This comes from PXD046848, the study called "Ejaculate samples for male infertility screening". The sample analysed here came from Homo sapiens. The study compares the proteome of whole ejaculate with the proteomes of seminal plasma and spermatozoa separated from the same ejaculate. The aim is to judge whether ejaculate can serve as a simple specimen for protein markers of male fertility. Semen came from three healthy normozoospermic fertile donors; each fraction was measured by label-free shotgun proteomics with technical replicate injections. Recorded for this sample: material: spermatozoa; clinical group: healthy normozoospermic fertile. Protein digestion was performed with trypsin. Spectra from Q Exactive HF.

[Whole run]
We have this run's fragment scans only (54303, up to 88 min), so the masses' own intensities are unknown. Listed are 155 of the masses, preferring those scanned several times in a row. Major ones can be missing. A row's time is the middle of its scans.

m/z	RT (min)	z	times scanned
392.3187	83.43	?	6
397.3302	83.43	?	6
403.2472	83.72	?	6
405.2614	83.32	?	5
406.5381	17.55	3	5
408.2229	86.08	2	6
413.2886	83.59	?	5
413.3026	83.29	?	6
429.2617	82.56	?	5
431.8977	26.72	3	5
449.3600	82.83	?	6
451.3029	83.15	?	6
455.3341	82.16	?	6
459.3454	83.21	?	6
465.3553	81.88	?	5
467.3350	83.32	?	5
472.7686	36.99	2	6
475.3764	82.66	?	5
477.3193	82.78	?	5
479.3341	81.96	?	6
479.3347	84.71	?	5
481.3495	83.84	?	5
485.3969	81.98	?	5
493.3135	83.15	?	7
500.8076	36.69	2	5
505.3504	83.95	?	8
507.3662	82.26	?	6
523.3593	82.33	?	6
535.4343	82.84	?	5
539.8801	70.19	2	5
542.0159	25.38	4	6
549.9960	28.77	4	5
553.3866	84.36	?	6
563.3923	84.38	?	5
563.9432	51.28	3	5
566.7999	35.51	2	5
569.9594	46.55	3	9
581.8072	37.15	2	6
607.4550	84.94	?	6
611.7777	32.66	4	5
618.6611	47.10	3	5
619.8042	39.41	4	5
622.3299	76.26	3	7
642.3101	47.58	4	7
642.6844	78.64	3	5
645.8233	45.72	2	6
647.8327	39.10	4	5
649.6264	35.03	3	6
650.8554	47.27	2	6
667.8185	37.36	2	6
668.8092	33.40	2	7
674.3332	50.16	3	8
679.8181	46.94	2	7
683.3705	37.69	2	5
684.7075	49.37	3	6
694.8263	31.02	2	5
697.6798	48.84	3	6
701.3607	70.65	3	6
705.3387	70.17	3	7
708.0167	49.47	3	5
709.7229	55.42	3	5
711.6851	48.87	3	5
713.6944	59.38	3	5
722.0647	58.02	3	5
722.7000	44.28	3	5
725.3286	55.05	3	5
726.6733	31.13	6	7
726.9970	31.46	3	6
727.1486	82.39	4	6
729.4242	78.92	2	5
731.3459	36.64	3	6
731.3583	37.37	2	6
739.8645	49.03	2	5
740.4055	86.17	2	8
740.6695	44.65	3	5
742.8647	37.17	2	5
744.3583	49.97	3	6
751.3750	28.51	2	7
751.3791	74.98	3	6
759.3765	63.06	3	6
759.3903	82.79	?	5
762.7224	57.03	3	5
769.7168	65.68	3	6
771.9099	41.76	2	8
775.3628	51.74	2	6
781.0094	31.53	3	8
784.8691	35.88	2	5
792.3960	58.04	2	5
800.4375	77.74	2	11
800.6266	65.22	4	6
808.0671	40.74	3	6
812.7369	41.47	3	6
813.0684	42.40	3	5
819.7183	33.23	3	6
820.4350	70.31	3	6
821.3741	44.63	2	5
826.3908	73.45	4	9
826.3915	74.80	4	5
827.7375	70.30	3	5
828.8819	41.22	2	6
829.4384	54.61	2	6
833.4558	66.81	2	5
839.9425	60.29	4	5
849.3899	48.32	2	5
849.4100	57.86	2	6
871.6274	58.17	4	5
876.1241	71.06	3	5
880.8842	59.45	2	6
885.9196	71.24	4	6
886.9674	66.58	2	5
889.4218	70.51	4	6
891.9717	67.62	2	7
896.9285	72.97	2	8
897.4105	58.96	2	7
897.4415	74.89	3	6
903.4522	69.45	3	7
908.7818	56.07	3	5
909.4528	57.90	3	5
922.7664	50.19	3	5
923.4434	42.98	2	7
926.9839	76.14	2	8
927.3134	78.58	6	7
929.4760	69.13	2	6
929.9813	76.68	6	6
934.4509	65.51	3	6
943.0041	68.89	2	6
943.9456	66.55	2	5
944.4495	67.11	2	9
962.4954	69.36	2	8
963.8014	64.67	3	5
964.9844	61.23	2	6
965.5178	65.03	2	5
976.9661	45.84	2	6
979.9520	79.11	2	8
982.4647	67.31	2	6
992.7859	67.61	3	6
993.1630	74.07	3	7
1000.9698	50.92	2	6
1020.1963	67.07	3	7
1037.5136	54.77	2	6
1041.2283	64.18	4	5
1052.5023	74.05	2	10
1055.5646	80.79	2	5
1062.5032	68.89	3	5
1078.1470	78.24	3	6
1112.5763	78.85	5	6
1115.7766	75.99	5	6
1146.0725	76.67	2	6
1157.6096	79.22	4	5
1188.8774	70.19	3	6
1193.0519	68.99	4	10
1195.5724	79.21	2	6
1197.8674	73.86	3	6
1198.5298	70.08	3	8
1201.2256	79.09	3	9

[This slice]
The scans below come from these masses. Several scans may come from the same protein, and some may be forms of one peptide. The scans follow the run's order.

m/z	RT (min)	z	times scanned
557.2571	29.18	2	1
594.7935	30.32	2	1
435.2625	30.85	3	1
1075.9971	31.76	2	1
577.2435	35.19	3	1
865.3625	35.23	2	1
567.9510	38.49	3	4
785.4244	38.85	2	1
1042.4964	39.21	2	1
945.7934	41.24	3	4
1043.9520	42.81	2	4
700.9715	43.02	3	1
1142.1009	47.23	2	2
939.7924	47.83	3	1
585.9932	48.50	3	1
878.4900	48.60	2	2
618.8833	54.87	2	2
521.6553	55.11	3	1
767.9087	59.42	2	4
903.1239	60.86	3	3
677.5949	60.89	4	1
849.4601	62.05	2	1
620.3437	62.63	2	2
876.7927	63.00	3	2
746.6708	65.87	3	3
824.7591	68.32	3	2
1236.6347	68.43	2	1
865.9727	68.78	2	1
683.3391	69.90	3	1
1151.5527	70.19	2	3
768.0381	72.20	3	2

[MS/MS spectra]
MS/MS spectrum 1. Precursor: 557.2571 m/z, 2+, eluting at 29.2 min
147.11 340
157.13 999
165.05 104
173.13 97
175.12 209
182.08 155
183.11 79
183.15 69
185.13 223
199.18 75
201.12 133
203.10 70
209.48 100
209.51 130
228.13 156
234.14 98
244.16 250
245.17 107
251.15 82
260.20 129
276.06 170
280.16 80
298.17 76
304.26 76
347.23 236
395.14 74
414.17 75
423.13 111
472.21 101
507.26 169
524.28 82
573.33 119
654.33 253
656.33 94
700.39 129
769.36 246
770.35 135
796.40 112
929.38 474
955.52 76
Peptide candidates: {"ALC(cam)DFC(cam)SLK": 0.99}
Source protein: Acrosin-binding protein (ACRBP, Q8NEB7)
Explained peaks: {"a_2": 157.13, "y_7": 929.38, "y_1": 147.11, "y_5": 654.33, "y_6": 769.36, "y_3": 347.23, "b_2": 185.13, "internal C(cam)D": 276.06, "y_4": 507.26, "internal SL": 201.12, "y_2": 260.20, "internal SL-CO": 173.13, "internal SL-H2O": 183.11}

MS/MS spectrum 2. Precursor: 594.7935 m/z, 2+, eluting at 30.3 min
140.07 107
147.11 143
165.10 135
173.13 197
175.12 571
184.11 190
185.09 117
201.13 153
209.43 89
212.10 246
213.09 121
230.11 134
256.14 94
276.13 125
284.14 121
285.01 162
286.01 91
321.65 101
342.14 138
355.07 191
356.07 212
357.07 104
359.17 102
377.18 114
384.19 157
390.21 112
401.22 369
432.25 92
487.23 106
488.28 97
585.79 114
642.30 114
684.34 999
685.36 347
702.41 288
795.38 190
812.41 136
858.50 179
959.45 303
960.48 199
Peptide candidates: {"QTFQPWPER": 0.99}
Source protein: Acrosin-binding protein (ACRBP, Q8NEB7)
Explained peaks: {"y_5": 684.34, "y_1": 175.12, "y_3": 401.22, "y_7": 959.45, "b_2-H2O": 212.10, "y_6-NH3": 795.38, "y_3-NH3": 384.19, "y_6": 812.41, "b_2": 230.11, "internal FQ": 276.13, "b_2-NH3": 213.09, "internal PW": 284.14, "b_3": 377.18, "precursor-H2O++": 585.79, "b_4-H2O": 487.23, "b_3-H2O": 359.17, "internal PW-CO": 256.14}

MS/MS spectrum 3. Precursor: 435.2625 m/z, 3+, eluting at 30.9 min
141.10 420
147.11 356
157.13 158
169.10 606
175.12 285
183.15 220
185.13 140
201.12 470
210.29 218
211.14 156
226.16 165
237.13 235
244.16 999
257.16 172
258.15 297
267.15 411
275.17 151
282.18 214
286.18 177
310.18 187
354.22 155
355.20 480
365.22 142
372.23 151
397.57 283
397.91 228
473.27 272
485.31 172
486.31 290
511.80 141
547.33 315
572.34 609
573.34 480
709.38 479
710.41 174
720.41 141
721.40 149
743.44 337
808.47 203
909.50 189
Peptide candidates: {"LPALTVHVTQPK": 0.99}
Source protein: Prosaposin (PSAP, P07602)
Explained peaks: {"y_2": 244.16, "y_5": 572.34, "y_6++": 355.20, "y_1": 147.11, "y_10++": 547.33, "y_11+++": 397.57, "y_4": 473.27, "a_2": 183.15, "b_3": 282.18, "y_7": 808.47, "y_8": 909.50, "internal ALT": 286.18, "y_2-H2O": 226.16, "b_2": 211.14, "y_3": 372.23, "y_9++": 511.80}

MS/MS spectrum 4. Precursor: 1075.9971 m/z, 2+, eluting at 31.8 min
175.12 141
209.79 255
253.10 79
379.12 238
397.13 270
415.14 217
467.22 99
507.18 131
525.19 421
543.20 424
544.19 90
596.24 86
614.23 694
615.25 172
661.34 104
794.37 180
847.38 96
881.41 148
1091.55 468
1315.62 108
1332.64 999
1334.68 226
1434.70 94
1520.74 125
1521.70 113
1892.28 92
Peptide candidates: {"QDSTQASTPGSPLSPTEYER": 0.90}
Source protein: Acrosin-binding protein (ACRBP, Q8NEB7)
Explained peaks: {"y_12": 1332.64, "b_6-NH3": 614.23, "y_9": 1091.55, "b_5-NH3": 543.20, "b_4-NH3": 415.14, "y_6": 794.37, "y_7": 881.41, "y_1": 175.12, "y_14": 1520.74, "y_12-NH3": 1315.62, "y_3": 467.22}

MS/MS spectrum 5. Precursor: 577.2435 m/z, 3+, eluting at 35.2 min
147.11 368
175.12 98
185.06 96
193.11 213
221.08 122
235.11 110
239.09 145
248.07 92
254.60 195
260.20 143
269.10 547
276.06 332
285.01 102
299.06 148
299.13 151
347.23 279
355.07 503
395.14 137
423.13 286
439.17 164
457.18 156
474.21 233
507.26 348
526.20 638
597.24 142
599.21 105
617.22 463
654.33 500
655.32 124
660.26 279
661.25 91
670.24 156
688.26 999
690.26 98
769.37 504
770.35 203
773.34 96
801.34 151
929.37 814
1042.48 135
Compared with scan 1, this peptide measures about 616.21 Da heavier. The peaks in common include that scan's y_1, y_2, y_3, y_4, y_5, y_6 and y_7. Shifted by that mass: that scan's b_2 to 801.34 (b_7 here).
Peptide candidates: {"HMSTC(cam)ALC(cam)DFC(cam)SLK": 0.99}
Source protein: Acrosin-binding protein (ACRBP, Q8NEB7)
Explained peaks: {"b_6": 688.26, "y_7": 929.37, "b_2": 269.10, "y_6": 769.37, "y_5": 654.33, "b_5": 617.22, "y_1": 147.11, "y_4": 507.26, "internal C(cam)D": 276.06, "y_3": 347.23, "a_6": 660.26, "b_4-H2O": 439.17, "b_4": 457.18, "b_6-H2O": 670.24, "b_7": 801.34, "y_2": 260.20, "y_8": 1042.48, "b_5-H2O": 599.21, "a_7": 773.34, "internal C(cam)S": 248.07}

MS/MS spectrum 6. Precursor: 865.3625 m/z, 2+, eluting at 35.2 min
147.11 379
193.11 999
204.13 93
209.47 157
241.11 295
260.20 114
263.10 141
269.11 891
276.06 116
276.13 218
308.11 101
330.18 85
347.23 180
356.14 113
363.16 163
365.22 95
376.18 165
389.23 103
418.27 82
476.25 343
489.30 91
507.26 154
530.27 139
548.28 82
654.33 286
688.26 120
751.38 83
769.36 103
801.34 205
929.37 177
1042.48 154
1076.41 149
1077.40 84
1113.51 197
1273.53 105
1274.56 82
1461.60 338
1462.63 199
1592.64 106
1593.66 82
Same neutral mass as scan 5, at another charge and at about the same time. Shared peaks include that scan's y_1, y_2, y_3, y_4, y_5, y_6, y_7 and y_8.
Peptide candidates: {"HMSTC(cam)ALC(cam)DFC(cam)SLK": 0.99}
Source protein: Acrosin-binding protein (ACRBP, Q8NEB7)
Explained peaks: {"b_2": 269.11, "y_1": 147.11, "y_12": 1461.60, "a_2": 241.11, "y_5": 654.33, "b_7": 801.34, "y_9": 1113.51, "y_3": 347.23, "y_7": 929.37, "y_4": 507.26, "y_8": 1042.48, "b_9": 1076.41, "internal DF": 263.10, "b_6": 688.26, "internal C(cam)D": 276.06, "y_2": 260.20, "b_3": 356.14, "y_13": 1592.64, "y_10": 1273.53, "y_6": 769.36}

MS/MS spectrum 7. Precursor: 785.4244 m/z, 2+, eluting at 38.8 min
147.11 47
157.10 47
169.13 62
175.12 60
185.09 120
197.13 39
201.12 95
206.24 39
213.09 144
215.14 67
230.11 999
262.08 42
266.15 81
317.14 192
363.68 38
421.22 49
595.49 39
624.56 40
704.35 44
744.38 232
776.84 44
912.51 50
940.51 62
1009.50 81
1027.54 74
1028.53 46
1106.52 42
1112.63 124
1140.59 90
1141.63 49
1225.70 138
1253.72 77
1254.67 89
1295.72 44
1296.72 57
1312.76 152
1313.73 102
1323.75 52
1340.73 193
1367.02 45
Peptide candidates: {"RVLC(cam)SQPVSILSPN": 0.90}
Source protein: Acrosin-binding protein (ACRBP, Q8NEB7)
Explained peaks: {"y_2": 230.11, "b_6": 744.38, "b_12": 1340.73, "y_3": 317.14, "y_2-NH3": 213.09, "a_11": 1225.70, "internal SP": 185.09, "internal SI": 201.12, "b_11": 1253.72, "b_9": 1027.54, "internal PV-CO": 169.13, "b_8": 940.51, "b_7++": 421.22, "internal SP-CO": 157.10, "internal PV": 197.13}

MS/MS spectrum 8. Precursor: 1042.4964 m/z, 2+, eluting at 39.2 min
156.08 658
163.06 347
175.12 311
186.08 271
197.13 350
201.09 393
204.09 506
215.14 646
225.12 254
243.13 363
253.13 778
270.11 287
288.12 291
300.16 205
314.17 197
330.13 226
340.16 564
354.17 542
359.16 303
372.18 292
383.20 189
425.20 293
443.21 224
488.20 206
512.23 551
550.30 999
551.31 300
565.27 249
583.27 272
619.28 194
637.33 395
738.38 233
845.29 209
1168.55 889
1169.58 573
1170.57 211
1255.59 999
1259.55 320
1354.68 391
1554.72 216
Peptide candidates: {"EIEASAEVSPTTMTSPISPH": 0.99}
Source protein: Acrosin-binding protein (ACRBP, Q8NEB7)
Explained peaks: {"y_5": 550.30, "y_12": 1255.59, "y_11": 1168.55, "y_2": 253.13, "y_1": 156.08, "a_2": 215.14, "y_3": 340.16, "b_5-H2O": 512.23, "b_3-H2O": 354.17, "y_6": 637.33, "internal EA": 201.09, "y_13": 1354.68, "b_2": 243.13, "internal EASA": 359.16, "b_4-H2O": 425.20, "b_3": 372.18, "internal EAS": 288.12, "internal EAS-H2O": 270.11, "b_6-H2O": 583.27, "b_2-H2O": 225.12, "y_7": 738.38, "b_4": 443.21, "y_15": 1554.72, "internal AEV": 300.16, "internal IEA": 314.17}

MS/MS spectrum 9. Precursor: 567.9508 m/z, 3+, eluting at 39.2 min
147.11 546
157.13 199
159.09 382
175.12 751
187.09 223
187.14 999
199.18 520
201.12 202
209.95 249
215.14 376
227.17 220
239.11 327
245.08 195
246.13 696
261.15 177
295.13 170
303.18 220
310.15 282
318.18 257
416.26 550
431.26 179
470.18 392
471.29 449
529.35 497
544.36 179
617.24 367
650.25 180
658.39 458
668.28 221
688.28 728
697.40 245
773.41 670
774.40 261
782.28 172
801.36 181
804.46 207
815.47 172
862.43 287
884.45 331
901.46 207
Peptide candidates: {"THAC(cam)FALQDEILQR": 0.99}
Source protein: Isoform 2 of Testis-expressed protein 46 (TEX46, H3BTG2-2)
Explained peaks: {"y_1": 175.12, "b_6": 688.28, "y_6": 773.41, "y_3": 416.26, "internal IL-CO": 199.18, "y_4": 529.35, "y_5": 658.39, "b_4": 470.18, "y_7-NH3": 884.45, "b_2": 239.11, "b_3": 310.15, "y_2": 303.18, "internal IL": 227.17, "y_7": 901.46, "internal DE": 245.08, "b_7": 801.36}

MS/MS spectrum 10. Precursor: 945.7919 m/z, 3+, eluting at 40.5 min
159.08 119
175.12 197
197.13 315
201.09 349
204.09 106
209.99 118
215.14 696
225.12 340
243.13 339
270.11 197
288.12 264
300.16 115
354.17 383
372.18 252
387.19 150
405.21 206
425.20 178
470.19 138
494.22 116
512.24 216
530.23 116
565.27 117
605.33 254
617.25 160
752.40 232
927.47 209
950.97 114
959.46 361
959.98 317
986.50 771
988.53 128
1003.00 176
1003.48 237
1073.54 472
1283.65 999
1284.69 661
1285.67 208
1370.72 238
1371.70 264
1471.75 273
Peptide candidates: {"EIEASAEVSPTTM(ox)TSPISPHFTVTER picked at isotope +2": 0.98}
Source protein: Acrosin-binding protein (ACRBP, Q8NEB7)
Explained peaks: {"y_11": 1283.65, "y_8": 986.50, "a_2": 215.14, "y_9": 1073.54, "b_3-H2O": 354.17, "y_17++": 959.46, "internal EA": 201.09, "b_2-H2O": 225.12, "b_2": 243.13, "y_13": 1471.75, "internal EAS": 288.12, "y_5": 605.33, "b_3": 372.18, "y_12": 1370.72, "y_6": 752.40, "b_5-H2O": 512.24, "y_17-CH4SO++": 927.47, "y_3": 405.21, "y_1": 175.12, "b_4-H2O": 425.20, "y_18++": 1003.00, "internal SAEV": 387.19, "internal AS": 159.08, "internal AEV": 300.16, "y_17-NH3++": 950.97}

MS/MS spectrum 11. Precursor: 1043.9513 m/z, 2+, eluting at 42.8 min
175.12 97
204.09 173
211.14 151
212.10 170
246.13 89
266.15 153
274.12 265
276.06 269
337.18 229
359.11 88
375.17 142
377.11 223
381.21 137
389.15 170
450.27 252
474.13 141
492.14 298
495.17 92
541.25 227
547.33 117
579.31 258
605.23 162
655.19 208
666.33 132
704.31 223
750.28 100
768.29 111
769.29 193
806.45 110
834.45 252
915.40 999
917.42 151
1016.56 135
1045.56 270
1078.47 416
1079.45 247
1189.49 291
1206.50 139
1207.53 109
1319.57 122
Peptide candidates: {"IC(cam)DTDYIQYPNYC(cam)SFK": 0.99}
Source protein: Acrosin-binding protein (ACRBP, Q8NEB7)
Explained peaks: {"y_7": 915.40, "y_8": 1078.47, "internal C(cam)DTD": 492.14, "y_9-NH3": 1189.49, "b_2": 274.12, "y_4": 541.25, "internal C(cam)DT": 377.11, "y_5": 704.31, "internal PNYC(cam)SF": 769.29, "b_3": 389.15, "b_5": 605.23, "internal YPN": 375.17, "y_3": 381.21, "b_6": 768.29, "b_6-H2O": 750.28, "a_2": 246.13}

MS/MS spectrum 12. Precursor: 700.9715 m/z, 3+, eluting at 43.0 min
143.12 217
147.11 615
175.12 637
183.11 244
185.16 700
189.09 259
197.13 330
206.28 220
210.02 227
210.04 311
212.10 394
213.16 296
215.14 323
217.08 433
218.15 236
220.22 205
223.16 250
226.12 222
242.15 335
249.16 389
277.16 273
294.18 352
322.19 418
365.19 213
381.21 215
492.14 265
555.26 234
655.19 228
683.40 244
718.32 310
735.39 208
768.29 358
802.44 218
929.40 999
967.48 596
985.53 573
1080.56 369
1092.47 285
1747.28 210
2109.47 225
Against scan 11, the neutral mass is about 14.00 Da heavier. Shared peaks include that scan's b_6 and y_3. Shifted by that mass: that scan's y_4 to 555.26, y_5 to 718.32, y_7 to 929.40, y_8 to 1092.47.
Peptide candidates: {"IC(cam)DTDYIQYPNYC(pam)SFK": 0.90}
Source protein: Acrosin-binding protein (ACRBP, Q8NEB7)
Explained peaks: {"y_7": 929.40, "y_1": 147.11, "b_6": 768.29, "y_2": 294.18, "y_5": 718.32, "y_8": 1092.47, "y_2-NH3": 277.16, "internal C(cam)DTD": 492.14, "y_4": 555.26, "y_3": 381.21}

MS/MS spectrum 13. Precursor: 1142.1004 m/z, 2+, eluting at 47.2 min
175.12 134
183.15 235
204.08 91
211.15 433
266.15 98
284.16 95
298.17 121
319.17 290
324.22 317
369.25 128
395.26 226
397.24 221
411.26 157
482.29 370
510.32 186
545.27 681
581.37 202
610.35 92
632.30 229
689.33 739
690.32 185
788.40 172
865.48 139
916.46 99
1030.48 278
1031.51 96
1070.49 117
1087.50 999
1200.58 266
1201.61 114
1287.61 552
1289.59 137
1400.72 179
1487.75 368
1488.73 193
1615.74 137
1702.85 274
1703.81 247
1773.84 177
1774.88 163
Peptide candidates: {"VSPLLASQSLSIGNQVGSPESGR": 0.99}
Source protein: Acrosin-binding protein (ACRBP, Q8NEB7)
Explained peaks: {"y_11": 1087.50, "y_7": 689.33, "y_5": 545.27, "y_13": 1287.61, "internal PL": 211.15, "y_15": 1487.75, "y_3": 319.17, "y_10": 1030.48, "y_17": 1702.85, "y_12": 1200.58, "internal PL-CO": 183.15, "y_6": 632.30, "b_4": 397.24, "b_6": 581.37, "b_5": 510.32, "y_14": 1400.72, "y_18": 1773.84, "y_8": 788.40, "internal SPLL": 411.26, "b_9-H2O": 865.48, "y_1": 175.12, "a_4": 369.25, "y_11-NH3": 1070.49, "y_9": 916.46, "b_3-H2O": 266.15, "b_3": 284.16}

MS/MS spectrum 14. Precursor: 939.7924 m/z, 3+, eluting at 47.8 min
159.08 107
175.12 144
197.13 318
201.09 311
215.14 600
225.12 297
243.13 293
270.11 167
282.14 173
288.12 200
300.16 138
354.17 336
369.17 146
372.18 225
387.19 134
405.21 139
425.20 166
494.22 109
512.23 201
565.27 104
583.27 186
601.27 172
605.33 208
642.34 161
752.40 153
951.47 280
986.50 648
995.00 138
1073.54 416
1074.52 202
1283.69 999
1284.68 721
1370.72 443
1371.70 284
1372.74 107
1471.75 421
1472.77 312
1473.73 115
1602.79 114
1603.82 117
Compared with scan 8, the neutral mass is about 733.38 Da heavier. The peaks in common include scan 8's b_2 and b_3. Moved by the same mass: that scan's y_2 to 986.50 (y_8 here), y_3 to 1073.54 (y_9 here), y_5 to 1283.69 (y_11 here), y_6 to 1370.72 (y_12 here), y_7 to 1471.75 (y_13 here).
Peptide candidates: {"EIEASAEVSPTTMTSPISPHFTVTER": 0.99}
Source protein: Acrosin-binding protein (ACRBP, Q8NEB7)
Explained peaks: {"y_11": 1283.69, "y_8": 986.50, "a_2": 215.14, "y_12": 1370.72, "y_13": 1471.75, "y_9": 1073.54, "b_3-H2O": 354.17, "internal EA": 201.09, "b_2-H2O": 225.12, "b_2": 243.13, "y_17++": 951.47, "b_3": 372.18, "y_5": 605.33, "b_5-H2O": 512.23, "internal EAS": 288.12, "b_6-H2O": 583.27, "internal AEV-H2O": 282.14, "b_6": 601.27, "internal EAS-H2O": 270.11, "b_4-H2O": 425.20, "y_11++": 642.34, "y_6": 752.40, "y_1": 175.12, "y_3": 405.21, "internal AEV": 300.16, "y_18++": 995.00, "internal SAEV": 387.19, "y_14": 1602.79, "internal AS": 159.08}

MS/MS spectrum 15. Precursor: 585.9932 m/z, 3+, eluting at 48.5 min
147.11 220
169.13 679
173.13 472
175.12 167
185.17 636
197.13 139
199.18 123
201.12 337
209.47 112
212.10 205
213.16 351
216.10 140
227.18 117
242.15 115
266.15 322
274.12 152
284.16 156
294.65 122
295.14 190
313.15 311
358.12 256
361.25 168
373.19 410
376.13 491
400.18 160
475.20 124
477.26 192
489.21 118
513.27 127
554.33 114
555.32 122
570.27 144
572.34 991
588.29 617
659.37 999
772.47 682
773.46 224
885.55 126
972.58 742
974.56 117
Peptide candidates: {"VLC(cam)SQPVSILSPNTLK": 0.99}
Source protein: Acrosin-binding protein (ACRBP, Q8NEB7)
Explained peaks: {"y_6": 659.37, "y_5": 572.34, "y_9": 972.58, "y_7": 772.47, "internal PV-CO": 169.13, "a_2": 185.17, "b_5": 588.29, "internal C(cam)SQ": 376.13, "internal SI-CO": 173.13, "b_3": 373.19, "b_2": 213.16, "internal SI": 201.12, "internal C(cam)SQ-H2O": 358.12, "y_1": 147.11, "internal PN": 212.10, "y_3": 361.25, "internal SPNT": 400.18, "internal PVS": 284.16, "b_5-H2O": 570.27, "internal SQ": 216.10, "internal PV": 197.13, "y_8": 885.55, "internal IL-CO": 199.18, "y_5-NH3": 555.32, "internal LC(cam)SQ": 489.21, "internal IL": 227.18, "y_5-H2O": 554.33}

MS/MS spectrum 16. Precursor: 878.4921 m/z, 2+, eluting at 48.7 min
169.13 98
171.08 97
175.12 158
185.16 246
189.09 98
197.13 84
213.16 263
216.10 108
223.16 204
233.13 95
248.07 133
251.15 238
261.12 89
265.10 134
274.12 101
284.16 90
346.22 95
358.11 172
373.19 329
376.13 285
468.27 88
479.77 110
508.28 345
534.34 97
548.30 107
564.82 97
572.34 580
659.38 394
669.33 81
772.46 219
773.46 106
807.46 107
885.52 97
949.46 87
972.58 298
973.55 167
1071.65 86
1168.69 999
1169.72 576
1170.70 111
The same neutral mass as scan 15, at another charge and at about the same time. Shared peaks include that scan's b_2, b_3, y_5, y_6, y_7 and y_9.
Peptide candidates: {"VLC(cam)SQPVSILSPNTLK": 0.99}
Source protein: Acrosin-binding protein (ACRBP, Q8NEB7)
Explained peaks: {"y_11": 1168.69, "y_5": 572.34, "y_6": 659.38, "b_3": 373.19, "y_9": 972.58, "internal C(cam)SQ": 376.13, "b_2": 213.16, "a_2": 185.16, "y_7": 772.46, "internal C(cam)S": 248.07, "internal SQ": 216.10, "internal PV-CO": 169.13, "y_8": 885.52, "internal PVS": 284.16, "y_10": 1071.65, "internal PV": 197.13}

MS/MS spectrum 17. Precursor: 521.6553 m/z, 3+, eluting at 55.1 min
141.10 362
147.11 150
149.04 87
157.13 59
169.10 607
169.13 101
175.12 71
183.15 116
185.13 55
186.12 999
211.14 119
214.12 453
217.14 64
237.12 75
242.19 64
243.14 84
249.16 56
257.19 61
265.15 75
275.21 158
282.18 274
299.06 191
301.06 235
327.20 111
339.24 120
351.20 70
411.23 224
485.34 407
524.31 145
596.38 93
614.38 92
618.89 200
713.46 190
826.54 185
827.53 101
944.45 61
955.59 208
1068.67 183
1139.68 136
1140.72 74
Peptide candidates: {"NVIPALELVEPIKK": 0.99}
Source protein: Prosaposin (PSAP, P07602)
Explained peaks: {"a_2": 186.12, "internal PA": 169.10, "b_2": 214.12, "y_4": 485.34, "internal PA-CO": 141.10, "internal IPA": 282.18, "internal PALE": 411.23, "y_8": 955.59, "y_11++": 618.89, "y_6": 713.46, "y_7": 826.54, "y_9": 1068.67, "y_2": 275.21, "y_1": 147.11, "internal PALEL": 524.31, "y_10": 1139.68, "internal PIK": 339.24, "internal IP": 211.14, "internal IP-CO": 183.15, "b_3": 327.20, "y_5-H2O": 596.38, "y_5": 614.38, "internal LE": 243.14, "internal IK": 242.19, "internal AL-CO": 157.13, "internal AL": 185.13}

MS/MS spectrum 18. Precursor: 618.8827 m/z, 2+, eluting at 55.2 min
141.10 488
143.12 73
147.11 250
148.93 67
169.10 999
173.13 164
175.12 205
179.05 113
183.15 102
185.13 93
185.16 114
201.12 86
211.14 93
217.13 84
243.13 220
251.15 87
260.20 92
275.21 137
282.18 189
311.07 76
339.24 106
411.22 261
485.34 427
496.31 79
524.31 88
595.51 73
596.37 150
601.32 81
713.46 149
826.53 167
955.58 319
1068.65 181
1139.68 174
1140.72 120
Compared with scan 17, this peptide measures about 326.19 Da lighter. Shared peaks include scan 17's y_1, y_2, y_4, y_6, y_7, y_8, y_9 and y_10.
Peptide candidates: {"PALELVEPIKK": 0.99}
Source protein: Prosaposin (PSAP, P07602)
Explained peaks: {"b_2": 169.10, "a_2": 141.10, "y_4": 485.34, "y_8": 955.58, "b_4": 411.22, "y_1": 147.11, "internal LE": 243.13, "b_3": 282.18, "y_9": 1068.65, "y_10": 1139.68, "y_7": 826.53, "y_5-H2O": 596.37, "y_6": 713.46, "y_2": 275.21, "internal PIK": 339.24, "internal PI-CO": 183.15, "internal PI": 211.14, "internal AL": 185.13, "b_5": 524.31, "a_5": 496.31}

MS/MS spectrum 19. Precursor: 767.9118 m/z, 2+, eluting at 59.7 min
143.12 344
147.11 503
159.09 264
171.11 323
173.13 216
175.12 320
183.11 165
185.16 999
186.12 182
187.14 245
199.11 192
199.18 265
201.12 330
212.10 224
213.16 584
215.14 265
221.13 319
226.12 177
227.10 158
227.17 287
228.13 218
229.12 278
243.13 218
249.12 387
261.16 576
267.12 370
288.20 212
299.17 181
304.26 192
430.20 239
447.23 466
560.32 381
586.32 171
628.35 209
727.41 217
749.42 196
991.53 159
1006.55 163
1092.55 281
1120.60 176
Peptide candidates: {"VLENQMFIIWNK": 0.90}
Source protein: Isoform 2 of Testis-expressed protein 46 (TEX46, H3BTG2-2) (or a close relative)
Explained peaks: {"a_2": 185.16, "b_2": 213.16, "y_2": 261.16, "y_1": 147.11, "y_3": 447.23, "y_4": 560.32, "immonium W": 159.09, "y_3-NH3": 430.20}

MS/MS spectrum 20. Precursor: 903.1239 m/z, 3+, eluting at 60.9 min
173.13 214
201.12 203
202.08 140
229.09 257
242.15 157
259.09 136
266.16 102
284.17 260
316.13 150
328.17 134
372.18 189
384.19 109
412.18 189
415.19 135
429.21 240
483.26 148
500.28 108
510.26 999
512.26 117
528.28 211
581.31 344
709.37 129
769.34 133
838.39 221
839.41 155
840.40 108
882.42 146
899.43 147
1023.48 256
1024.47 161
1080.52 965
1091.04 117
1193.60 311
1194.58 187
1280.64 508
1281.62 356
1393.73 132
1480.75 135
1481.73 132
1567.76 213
Peptide candidates: {"LSNNVEELLQSSLSLGGQEQAPEHK": 0.99}
Source protein: Acrosin-binding protein (ACRBP, Q8NEB7)
Explained peaks: {"y_4": 510.26, "y_10": 1080.52, "y_12": 1280.64, "y_5": 581.31, "y_11": 1193.60, "y_2": 284.17, "internal NN": 229.09, "y_9": 1023.48, "b_4": 429.21, "y_7": 838.39, "a_2": 173.13, "y_15": 1567.76, "b_5": 528.28, "b_2": 201.12, "b_4-NH3": 412.18, "internal EEL": 372.18, "internal LQ": 242.15, "y_16-H2O++": 839.41, "internal SNN": 316.13, "b_8": 899.43, "b_8-NH3": 882.42, "internal SN": 202.08, "internal EE": 259.09, "y_14": 1480.75, "internal NNV": 328.17, "b_7-NH3": 769.34, "y_13": 1393.73, "y_6": 709.37, "a_5": 500.28, "y_2-H2O": 266.16}

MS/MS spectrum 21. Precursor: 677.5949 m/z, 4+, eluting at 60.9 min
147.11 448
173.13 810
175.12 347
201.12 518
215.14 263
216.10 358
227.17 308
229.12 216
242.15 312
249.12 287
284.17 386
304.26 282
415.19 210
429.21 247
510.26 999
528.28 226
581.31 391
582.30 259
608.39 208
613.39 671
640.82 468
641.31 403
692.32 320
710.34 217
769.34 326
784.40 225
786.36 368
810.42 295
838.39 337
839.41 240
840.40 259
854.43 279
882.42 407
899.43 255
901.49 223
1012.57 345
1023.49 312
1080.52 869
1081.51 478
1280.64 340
The same neutral mass as scan 20, in a different charge state and at about the same time. Recurring here: scan 20's b_8, y_2, y_4, y_5, y_7, y_9, y_10 and y_12.
Peptide candidates: {"LSNNVEELLQSSLSLGGQEQAPEHK": 0.99}
Source protein: Acrosin-binding protein (ACRBP, Q8NEB7)
Explained peaks: {"y_4": 510.26, "y_10": 1080.52, "a_2": 173.13, "b_2": 201.12, "y_12++": 640.82, "y_1": 147.11, "b_8-NH3": 882.42, "y_5": 581.31, "y_2": 284.17, "b_7": 786.36, "internal QS": 216.10, "y_12": 1280.64, "y_7": 838.39, "b_7-NH3": 769.34, "y_6-NH3": 692.32, "internal LQ": 242.15, "y_9": 1023.49, "internal LL": 227.17, "b_8": 899.43, "b_4": 429.21, "y_16-H2O++": 839.41, "b_5": 528.28, "y_15++": 784.40, "internal VE": 229.12}

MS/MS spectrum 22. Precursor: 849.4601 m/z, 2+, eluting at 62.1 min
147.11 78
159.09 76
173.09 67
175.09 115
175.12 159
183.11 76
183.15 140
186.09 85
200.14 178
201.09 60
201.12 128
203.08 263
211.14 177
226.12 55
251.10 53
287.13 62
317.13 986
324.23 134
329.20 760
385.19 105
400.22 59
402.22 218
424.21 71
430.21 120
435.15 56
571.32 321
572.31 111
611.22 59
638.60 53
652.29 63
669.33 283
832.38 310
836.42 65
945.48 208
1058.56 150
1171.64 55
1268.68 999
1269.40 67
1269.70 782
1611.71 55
Peptide candidates: {"MANIPLLLYPQDGPR": 0.99}
Source protein: Prosaposin (PSAP, P07602)
Explained peaks: {"y_11": 1268.68, "b_3": 317.13, "y_3": 329.20, "y_7": 832.38, "y_6": 669.33, "b_2": 203.08, "a_4": 402.22, "y_8": 945.48, "internal IP": 211.14, "y_1": 175.12, "y_9": 1058.56, "internal IP-CO": 183.15, "internal IPL": 324.23, "b_4": 430.21, "a_2": 175.09, "internal AN": 186.09, "internal PQ": 226.12, "y_10": 1171.64}

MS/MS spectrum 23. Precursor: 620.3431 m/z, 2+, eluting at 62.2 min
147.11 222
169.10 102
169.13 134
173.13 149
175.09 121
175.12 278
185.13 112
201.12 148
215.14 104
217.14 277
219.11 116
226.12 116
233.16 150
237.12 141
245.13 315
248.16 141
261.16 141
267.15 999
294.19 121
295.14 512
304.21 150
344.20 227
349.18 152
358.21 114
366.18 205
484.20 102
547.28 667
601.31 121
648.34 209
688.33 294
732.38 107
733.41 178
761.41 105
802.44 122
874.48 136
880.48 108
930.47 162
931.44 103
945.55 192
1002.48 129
Peptide candidates: {"FFALLTPTW(ox)K": 0.90}
Source protein: Acrosin-binding protein (ACRBP, Q8NEB7)
Explained peaks: {"a_2": 267.15, "y_4": 547.28, "b_2": 295.14, "y_1": 147.11, "y_5": 648.34, "b_3": 366.18, "y_8": 945.55, "y_2": 349.18, "internal FA": 219.11, "internal AL": 185.13, "y_6": 761.41, "internal LT": 215.14}

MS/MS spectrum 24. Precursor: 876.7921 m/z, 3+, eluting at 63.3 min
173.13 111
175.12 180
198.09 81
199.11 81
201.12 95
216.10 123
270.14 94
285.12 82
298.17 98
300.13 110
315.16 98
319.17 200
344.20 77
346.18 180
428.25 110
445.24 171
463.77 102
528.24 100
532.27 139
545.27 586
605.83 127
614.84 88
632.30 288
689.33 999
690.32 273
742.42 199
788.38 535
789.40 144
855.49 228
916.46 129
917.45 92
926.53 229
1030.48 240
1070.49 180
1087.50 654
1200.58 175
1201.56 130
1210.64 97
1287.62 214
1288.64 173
Compared with scan 13, this peptide measures about 345.17 Da heavier. The peaks in common include scan 13's y_5, y_6, y_7, y_9, y_10, y_11, y_12 and y_13. Shifted by that mass: that scan's b_4 to 742.42 (b_7 here), b_5 to 855.49 (b_8 here), b_6 to 926.53 (b_9 here).
Peptide candidates: {"TPFVSPLLASQSLSIGNQVGSPESGR": 0.99}
Source protein: Acrosin-binding protein (ACRBP, Q8NEB7)
Explained peaks: {"y_7": 689.33, "y_11": 1087.50, "y_5": 545.27, "y_8": 788.38, "y_6": 632.30, "y_10": 1030.48, "b_9": 926.53, "b_8": 855.49, "y_13": 1287.62, "y_3": 319.17, "b_7": 742.42, "y_1": 175.12, "y_11-NH3": 1070.49, "b_3": 346.18, "y_12": 1200.58, "b_4": 445.24, "b_5": 532.27, "y_9": 916.46, "y_4-NH3++": 216.10, "internal SL-CO": 173.13, "internal GNQ": 300.13, "y_5-NH3": 528.24, "internal SPL": 298.17, "b_12-H2O": 1210.64, "internal SL": 201.12, "b_2": 199.11, "internal PFV": 344.20}

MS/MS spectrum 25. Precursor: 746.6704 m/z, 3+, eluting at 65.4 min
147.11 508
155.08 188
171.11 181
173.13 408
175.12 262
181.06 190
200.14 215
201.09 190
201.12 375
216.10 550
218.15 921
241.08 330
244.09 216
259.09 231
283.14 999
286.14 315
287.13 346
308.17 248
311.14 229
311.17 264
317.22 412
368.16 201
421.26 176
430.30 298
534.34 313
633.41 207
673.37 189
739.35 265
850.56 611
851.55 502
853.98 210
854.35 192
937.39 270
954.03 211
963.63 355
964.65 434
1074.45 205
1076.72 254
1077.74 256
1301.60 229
Peptide candidates: {"FYGLDLYGGLHM(ox)DFWC(cam)AR picked at isotope +1": 0.55, "none of these": 0.45}
Source protein: Acrosin-binding protein (ACRBP, Q8NEB7), if the peptide is right
Explained peaks: {"a_2": 283.14, "y_5": 739.35, "y_1": 175.12, "b_2": 311.14, "y_11-CH4SO": 1301.60, "b_3": 368.16, "y_6": 854.35}

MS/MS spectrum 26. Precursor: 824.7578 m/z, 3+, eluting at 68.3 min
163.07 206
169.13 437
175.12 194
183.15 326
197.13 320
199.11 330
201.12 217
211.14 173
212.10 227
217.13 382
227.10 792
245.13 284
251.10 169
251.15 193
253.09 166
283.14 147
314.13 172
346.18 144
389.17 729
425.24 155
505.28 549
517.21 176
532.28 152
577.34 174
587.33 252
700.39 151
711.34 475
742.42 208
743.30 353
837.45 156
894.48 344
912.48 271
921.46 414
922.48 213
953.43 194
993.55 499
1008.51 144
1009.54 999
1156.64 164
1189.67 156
Compared with scan 24, this peptide measures about 156.10 Da lighter. Shared peaks include that scan's b_2, b_3, b_5 and b_7. Moved by the same mass: that scan's y_3 to 163.07 (y_2 here), y_5 to 389.17 (y_4 here).
Peptide candidates: {"TPFVSPLLASQSLSIGNQVGSPESG": 0.85, "none of these": 0.15}
Source protein: Acrosin-binding protein (ACRBP, Q8NEB7)
Explained peaks: {"y_4": 389.17, "b_2": 199.11, "b_7": 742.42, "y_2": 163.07, "b_5": 532.28, "b_3": 346.18}

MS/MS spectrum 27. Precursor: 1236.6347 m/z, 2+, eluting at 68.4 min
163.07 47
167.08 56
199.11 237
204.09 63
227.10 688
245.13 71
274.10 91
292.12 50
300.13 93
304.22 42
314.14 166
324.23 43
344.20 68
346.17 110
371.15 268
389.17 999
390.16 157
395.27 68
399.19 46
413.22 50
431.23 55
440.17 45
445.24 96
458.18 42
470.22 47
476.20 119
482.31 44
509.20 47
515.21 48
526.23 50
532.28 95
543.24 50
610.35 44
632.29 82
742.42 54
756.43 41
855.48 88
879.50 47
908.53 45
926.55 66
The same neutral mass as scan 26, in a different charge state and at about the same time. Shared peaks include that scan's b_2, b_3, b_5, b_7, y_2 and y_4.
Peptide candidates: {"TPFVSPLLASQSLSIGNQVGSPESG": 0.99}
Source protein: Acrosin-binding protein (ACRBP, Q8NEB7)
Explained peaks: {"y_4": 389.17, "internal PE": 227.10, "y_4-H2O": 371.15, "b_2": 199.11, "internal SPE": 314.14, "y_5": 476.20, "b_3": 346.17, "b_4": 445.24, "b_5": 532.28, "internal GNQ": 300.13, "y_3-H2O": 274.10, "b_8": 855.48, "y_7": 632.29, "internal PF": 245.13, "internal PLLA": 395.27, "internal PFV": 344.20, "b_9": 926.55, "internal PFVS": 431.23, "b_7": 742.42, "internal IGNQ": 413.22, "y_3": 292.12, "y_6-H2O": 515.21, "y_2": 163.07, "b_9-H2O": 908.53, "y_5-H2O": 458.18}

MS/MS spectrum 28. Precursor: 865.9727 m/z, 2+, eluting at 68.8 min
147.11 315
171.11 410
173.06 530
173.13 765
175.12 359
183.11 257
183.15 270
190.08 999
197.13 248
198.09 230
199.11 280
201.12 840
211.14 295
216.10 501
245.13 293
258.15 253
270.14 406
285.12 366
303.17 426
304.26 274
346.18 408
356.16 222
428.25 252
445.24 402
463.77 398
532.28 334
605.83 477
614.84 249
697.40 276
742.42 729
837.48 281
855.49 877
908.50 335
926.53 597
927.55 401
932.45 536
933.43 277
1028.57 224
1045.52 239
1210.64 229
Relative to scan 26, the neutral mass is about 741.32 Da lighter. The peaks in common include scan 26's b_2, b_3, b_5 and b_7.
Peptide candidates: {"TPFVSPLLASQSLSIGN": 0.99}
Source protein: Acrosin-binding protein (ACRBP, Q8NEB7)
Explained peaks: {"y_2": 190.08, "b_8": 855.49, "internal SL": 201.12, "internal SL-CO": 173.13, "b_7": 742.42, "b_9": 926.53, "y_2-NH3": 173.06, "internal SQ": 216.10, "y_3": 303.17, "a_2": 171.11, "b_3": 346.18, "b_4": 445.24, "b_5": 532.28, "internal PL": 211.14, "b_8-H2O": 837.48, "b_2": 199.11, "internal PL-CO": 183.15, "internal SL-H2O": 183.11, "internal SIG": 258.15, "internal SQ-H2O": 198.09, "b_12-H2O": 1210.64}

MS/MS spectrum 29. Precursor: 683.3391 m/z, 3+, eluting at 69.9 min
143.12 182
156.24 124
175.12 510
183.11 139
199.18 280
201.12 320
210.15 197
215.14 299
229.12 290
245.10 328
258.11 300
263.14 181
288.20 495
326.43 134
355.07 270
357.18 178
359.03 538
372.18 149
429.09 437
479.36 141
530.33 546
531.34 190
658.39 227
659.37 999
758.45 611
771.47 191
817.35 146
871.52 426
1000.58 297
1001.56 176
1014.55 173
Peptide candidates: {"EVESTPMIM(ox)ENIQELIR": 0.60, "EVESTPM(ox)IMENIQELIR": 0.30}
Positional isomers that this scan does not fully resolve.
Source protein: Acrosin-binding protein (ACRBP, Q8NEB7)
Explained peaks, assuming the first: {"y_4": 530.33, "y_1": 175.12, "y_2": 288.20, "a_2": 201.12, "b_2": 229.12, "y_5": 658.39, "y_6": 771.47, "internal ENI": 357.18, "y_8": 1014.55}

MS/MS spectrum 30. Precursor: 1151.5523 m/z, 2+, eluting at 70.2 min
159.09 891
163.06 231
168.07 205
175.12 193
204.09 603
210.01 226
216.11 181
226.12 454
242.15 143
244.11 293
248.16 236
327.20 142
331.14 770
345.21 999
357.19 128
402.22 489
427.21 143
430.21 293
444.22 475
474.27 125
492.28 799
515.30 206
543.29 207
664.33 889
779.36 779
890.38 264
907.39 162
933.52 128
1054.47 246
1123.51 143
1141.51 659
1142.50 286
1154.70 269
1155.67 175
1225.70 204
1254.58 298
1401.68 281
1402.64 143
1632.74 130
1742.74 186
Peptide candidates: {"VSGWLQTEFLSFQDGDFPTK": 0.99}
Source protein: Acrosin-binding protein (ACRBP, Q8NEB7)
Explained peaks: {"y_3": 345.21, "immonium W": 159.09, "y_6": 664.33, "y_4": 492.28, "y_7": 779.36, "internal SGW": 331.14, "y_10": 1141.51, "a_4": 402.22, "internal SGWL": 444.22, "b_3-H2O": 226.12, "y_11": 1254.58, "internal GW": 244.11, "b_4": 430.21, "y_12": 1401.68, "y_8-NH3": 890.38, "y_9": 1054.47, "y_2": 248.16, "b_5": 543.29, "a_5": 515.30, "internal GW-CO": 216.11, "y_10-H2O": 1123.51, "internal LQ": 242.15, "y_3-H2O": 327.20, "internal GWL": 357.19, "y_4-H2O": 474.27}

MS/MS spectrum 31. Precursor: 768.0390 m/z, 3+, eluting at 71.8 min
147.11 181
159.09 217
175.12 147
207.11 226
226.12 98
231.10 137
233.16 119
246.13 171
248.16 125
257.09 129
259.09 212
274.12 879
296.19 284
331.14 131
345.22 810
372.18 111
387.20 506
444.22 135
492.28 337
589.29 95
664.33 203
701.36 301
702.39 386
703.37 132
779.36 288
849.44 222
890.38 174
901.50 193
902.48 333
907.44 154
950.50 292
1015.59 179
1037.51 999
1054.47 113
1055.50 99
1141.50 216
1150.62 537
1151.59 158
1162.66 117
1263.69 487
Same neutral mass as scan 30, at another charge, but 2 min later. Shared peaks include scan 30's y_2, y_3, y_4, y_6, y_7, y_9 and y_10.
Peptide candidates: {"VSGWLQTEFLSFQDGDFPTK": 0.90}
Source protein: Acrosin-binding protein (ACRBP, Q8NEB7)
Explained peaks: {"y_3": 345.22, "y_4": 492.28, "y_7": 779.36, "immonium W": 159.09, "y_10": 1141.50, "y_6": 664.33, "y_1": 147.11, "y_8-NH3": 890.38, "internal SGWL": 444.22, "internal SGW": 331.14, "y_2": 248.16, "y_9": 1054.47, "b_3-H2O": 226.12, "y_5-H2O": 589.29}

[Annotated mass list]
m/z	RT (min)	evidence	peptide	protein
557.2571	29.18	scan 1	ALC(cam)DFC(cam)SLK	ACRBP
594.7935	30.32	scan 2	QTFQPWPER	ACRBP
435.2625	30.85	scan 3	LPALTVHVTQPK	PSAP
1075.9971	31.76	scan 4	QDSTQASTPGSPLSPTEYER	ACRBP
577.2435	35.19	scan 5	HMSTC(cam)ALC(cam)DFC(cam)SLK	ACRBP
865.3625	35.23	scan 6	HMSTC(cam)ALC(cam)DFC(cam)SLK	ACRBP
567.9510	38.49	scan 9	THAC(cam)FALQDEILQR	TEX46
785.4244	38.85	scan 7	RVLC(cam)SQPVSILSPN	ACRBP
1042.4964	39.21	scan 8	EIEASAEVSPTTMTSPISPH	ACRBP
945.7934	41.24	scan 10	EIEASAEVSPTTM(ox)TSPISPHFTVTER picked at isotope +2	ACRBP
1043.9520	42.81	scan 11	IC(cam)DTDYIQYPNYC(cam)SFK	ACRBP
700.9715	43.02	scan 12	IC(cam)DTDYIQYPNYC(pam)SFK	ACRBP
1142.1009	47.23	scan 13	VSPLLASQSLSIGNQVGSPESGR	ACRBP
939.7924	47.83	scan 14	EIEASAEVSPTTMTSPISPHFTVTER	ACRBP
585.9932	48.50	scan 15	VLC(cam)SQPVSILSPNTLK	ACRBP
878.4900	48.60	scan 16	VLC(cam)SQPVSILSPNTLK	ACRBP
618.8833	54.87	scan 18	PALELVEPIKK	PSAP
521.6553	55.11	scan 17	NVIPALELVEPIKK	PSAP
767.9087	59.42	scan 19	VLENQMFIIWNK	TEX46 (or a close relative)
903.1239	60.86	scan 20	LSNNVEELLQSSLSLGGQEQAPEHK	ACRBP
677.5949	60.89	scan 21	LSNNVEELLQSSLSLGGQEQAPEHK	ACRBP
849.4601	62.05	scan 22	MANIPLLLYPQDGPR	PSAP
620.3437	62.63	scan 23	FFALLTPTW(ox)K	ACRBP
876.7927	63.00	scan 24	TPFVSPLLASQSLSIGNQVGSPESGR	ACRBP
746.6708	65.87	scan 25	FYGLDLYGGLHM(ox)DFWC(cam)AR picked at isotope +1 (uncertain)	ACRBP, if the peptide is right
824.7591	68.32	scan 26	TPFVSPLLASQSLSIGNQVGSPESG	ACRBP
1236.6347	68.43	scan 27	TPFVSPLLASQSLSIGNQVGSPESG	ACRBP
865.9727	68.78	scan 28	TPFVSPLLASQSLSIGN	ACRBP
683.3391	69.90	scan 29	EVESTPMIM(ox)ENIQELIR (site uncertain)	ACRBP
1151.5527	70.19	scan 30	VSGWLQTEFLSFQDGDFPTK	ACRBP
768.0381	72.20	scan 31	VSGWLQTEFLSFQDGDFPTK	ACRBP

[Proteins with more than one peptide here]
- Scans 1, 2, 4, 5, 6, 7, 8, 10, 11, 12, 13, 14, 15, 16, 20, 21, 23, 24, 26, 27, 28, 29, 30 and 31: 17 peptides of Acrosin-binding protein (ACRBP, Q8NEB7). These scans cover residues 26-55, 120-196, 274-290, 368-381, 402-427 and 456-491 of its 543 residues. Scan 25 may belong here too.
- Scans 3, 17, 18 and 22: 4 peptides of Prosaposin (PSAP, P07602). These scans cover residues 172-186, 291-304 and 393-404 of its 524 residues.
- Scans 9 and 19: 2 peptides of Isoform 2 of Testis-expressed protein 46 (TEX46, H3BTG2-2). These scans cover residues 61-74 and 84-95 of its 134 residues. 1 of the peptides could also come from a close relative.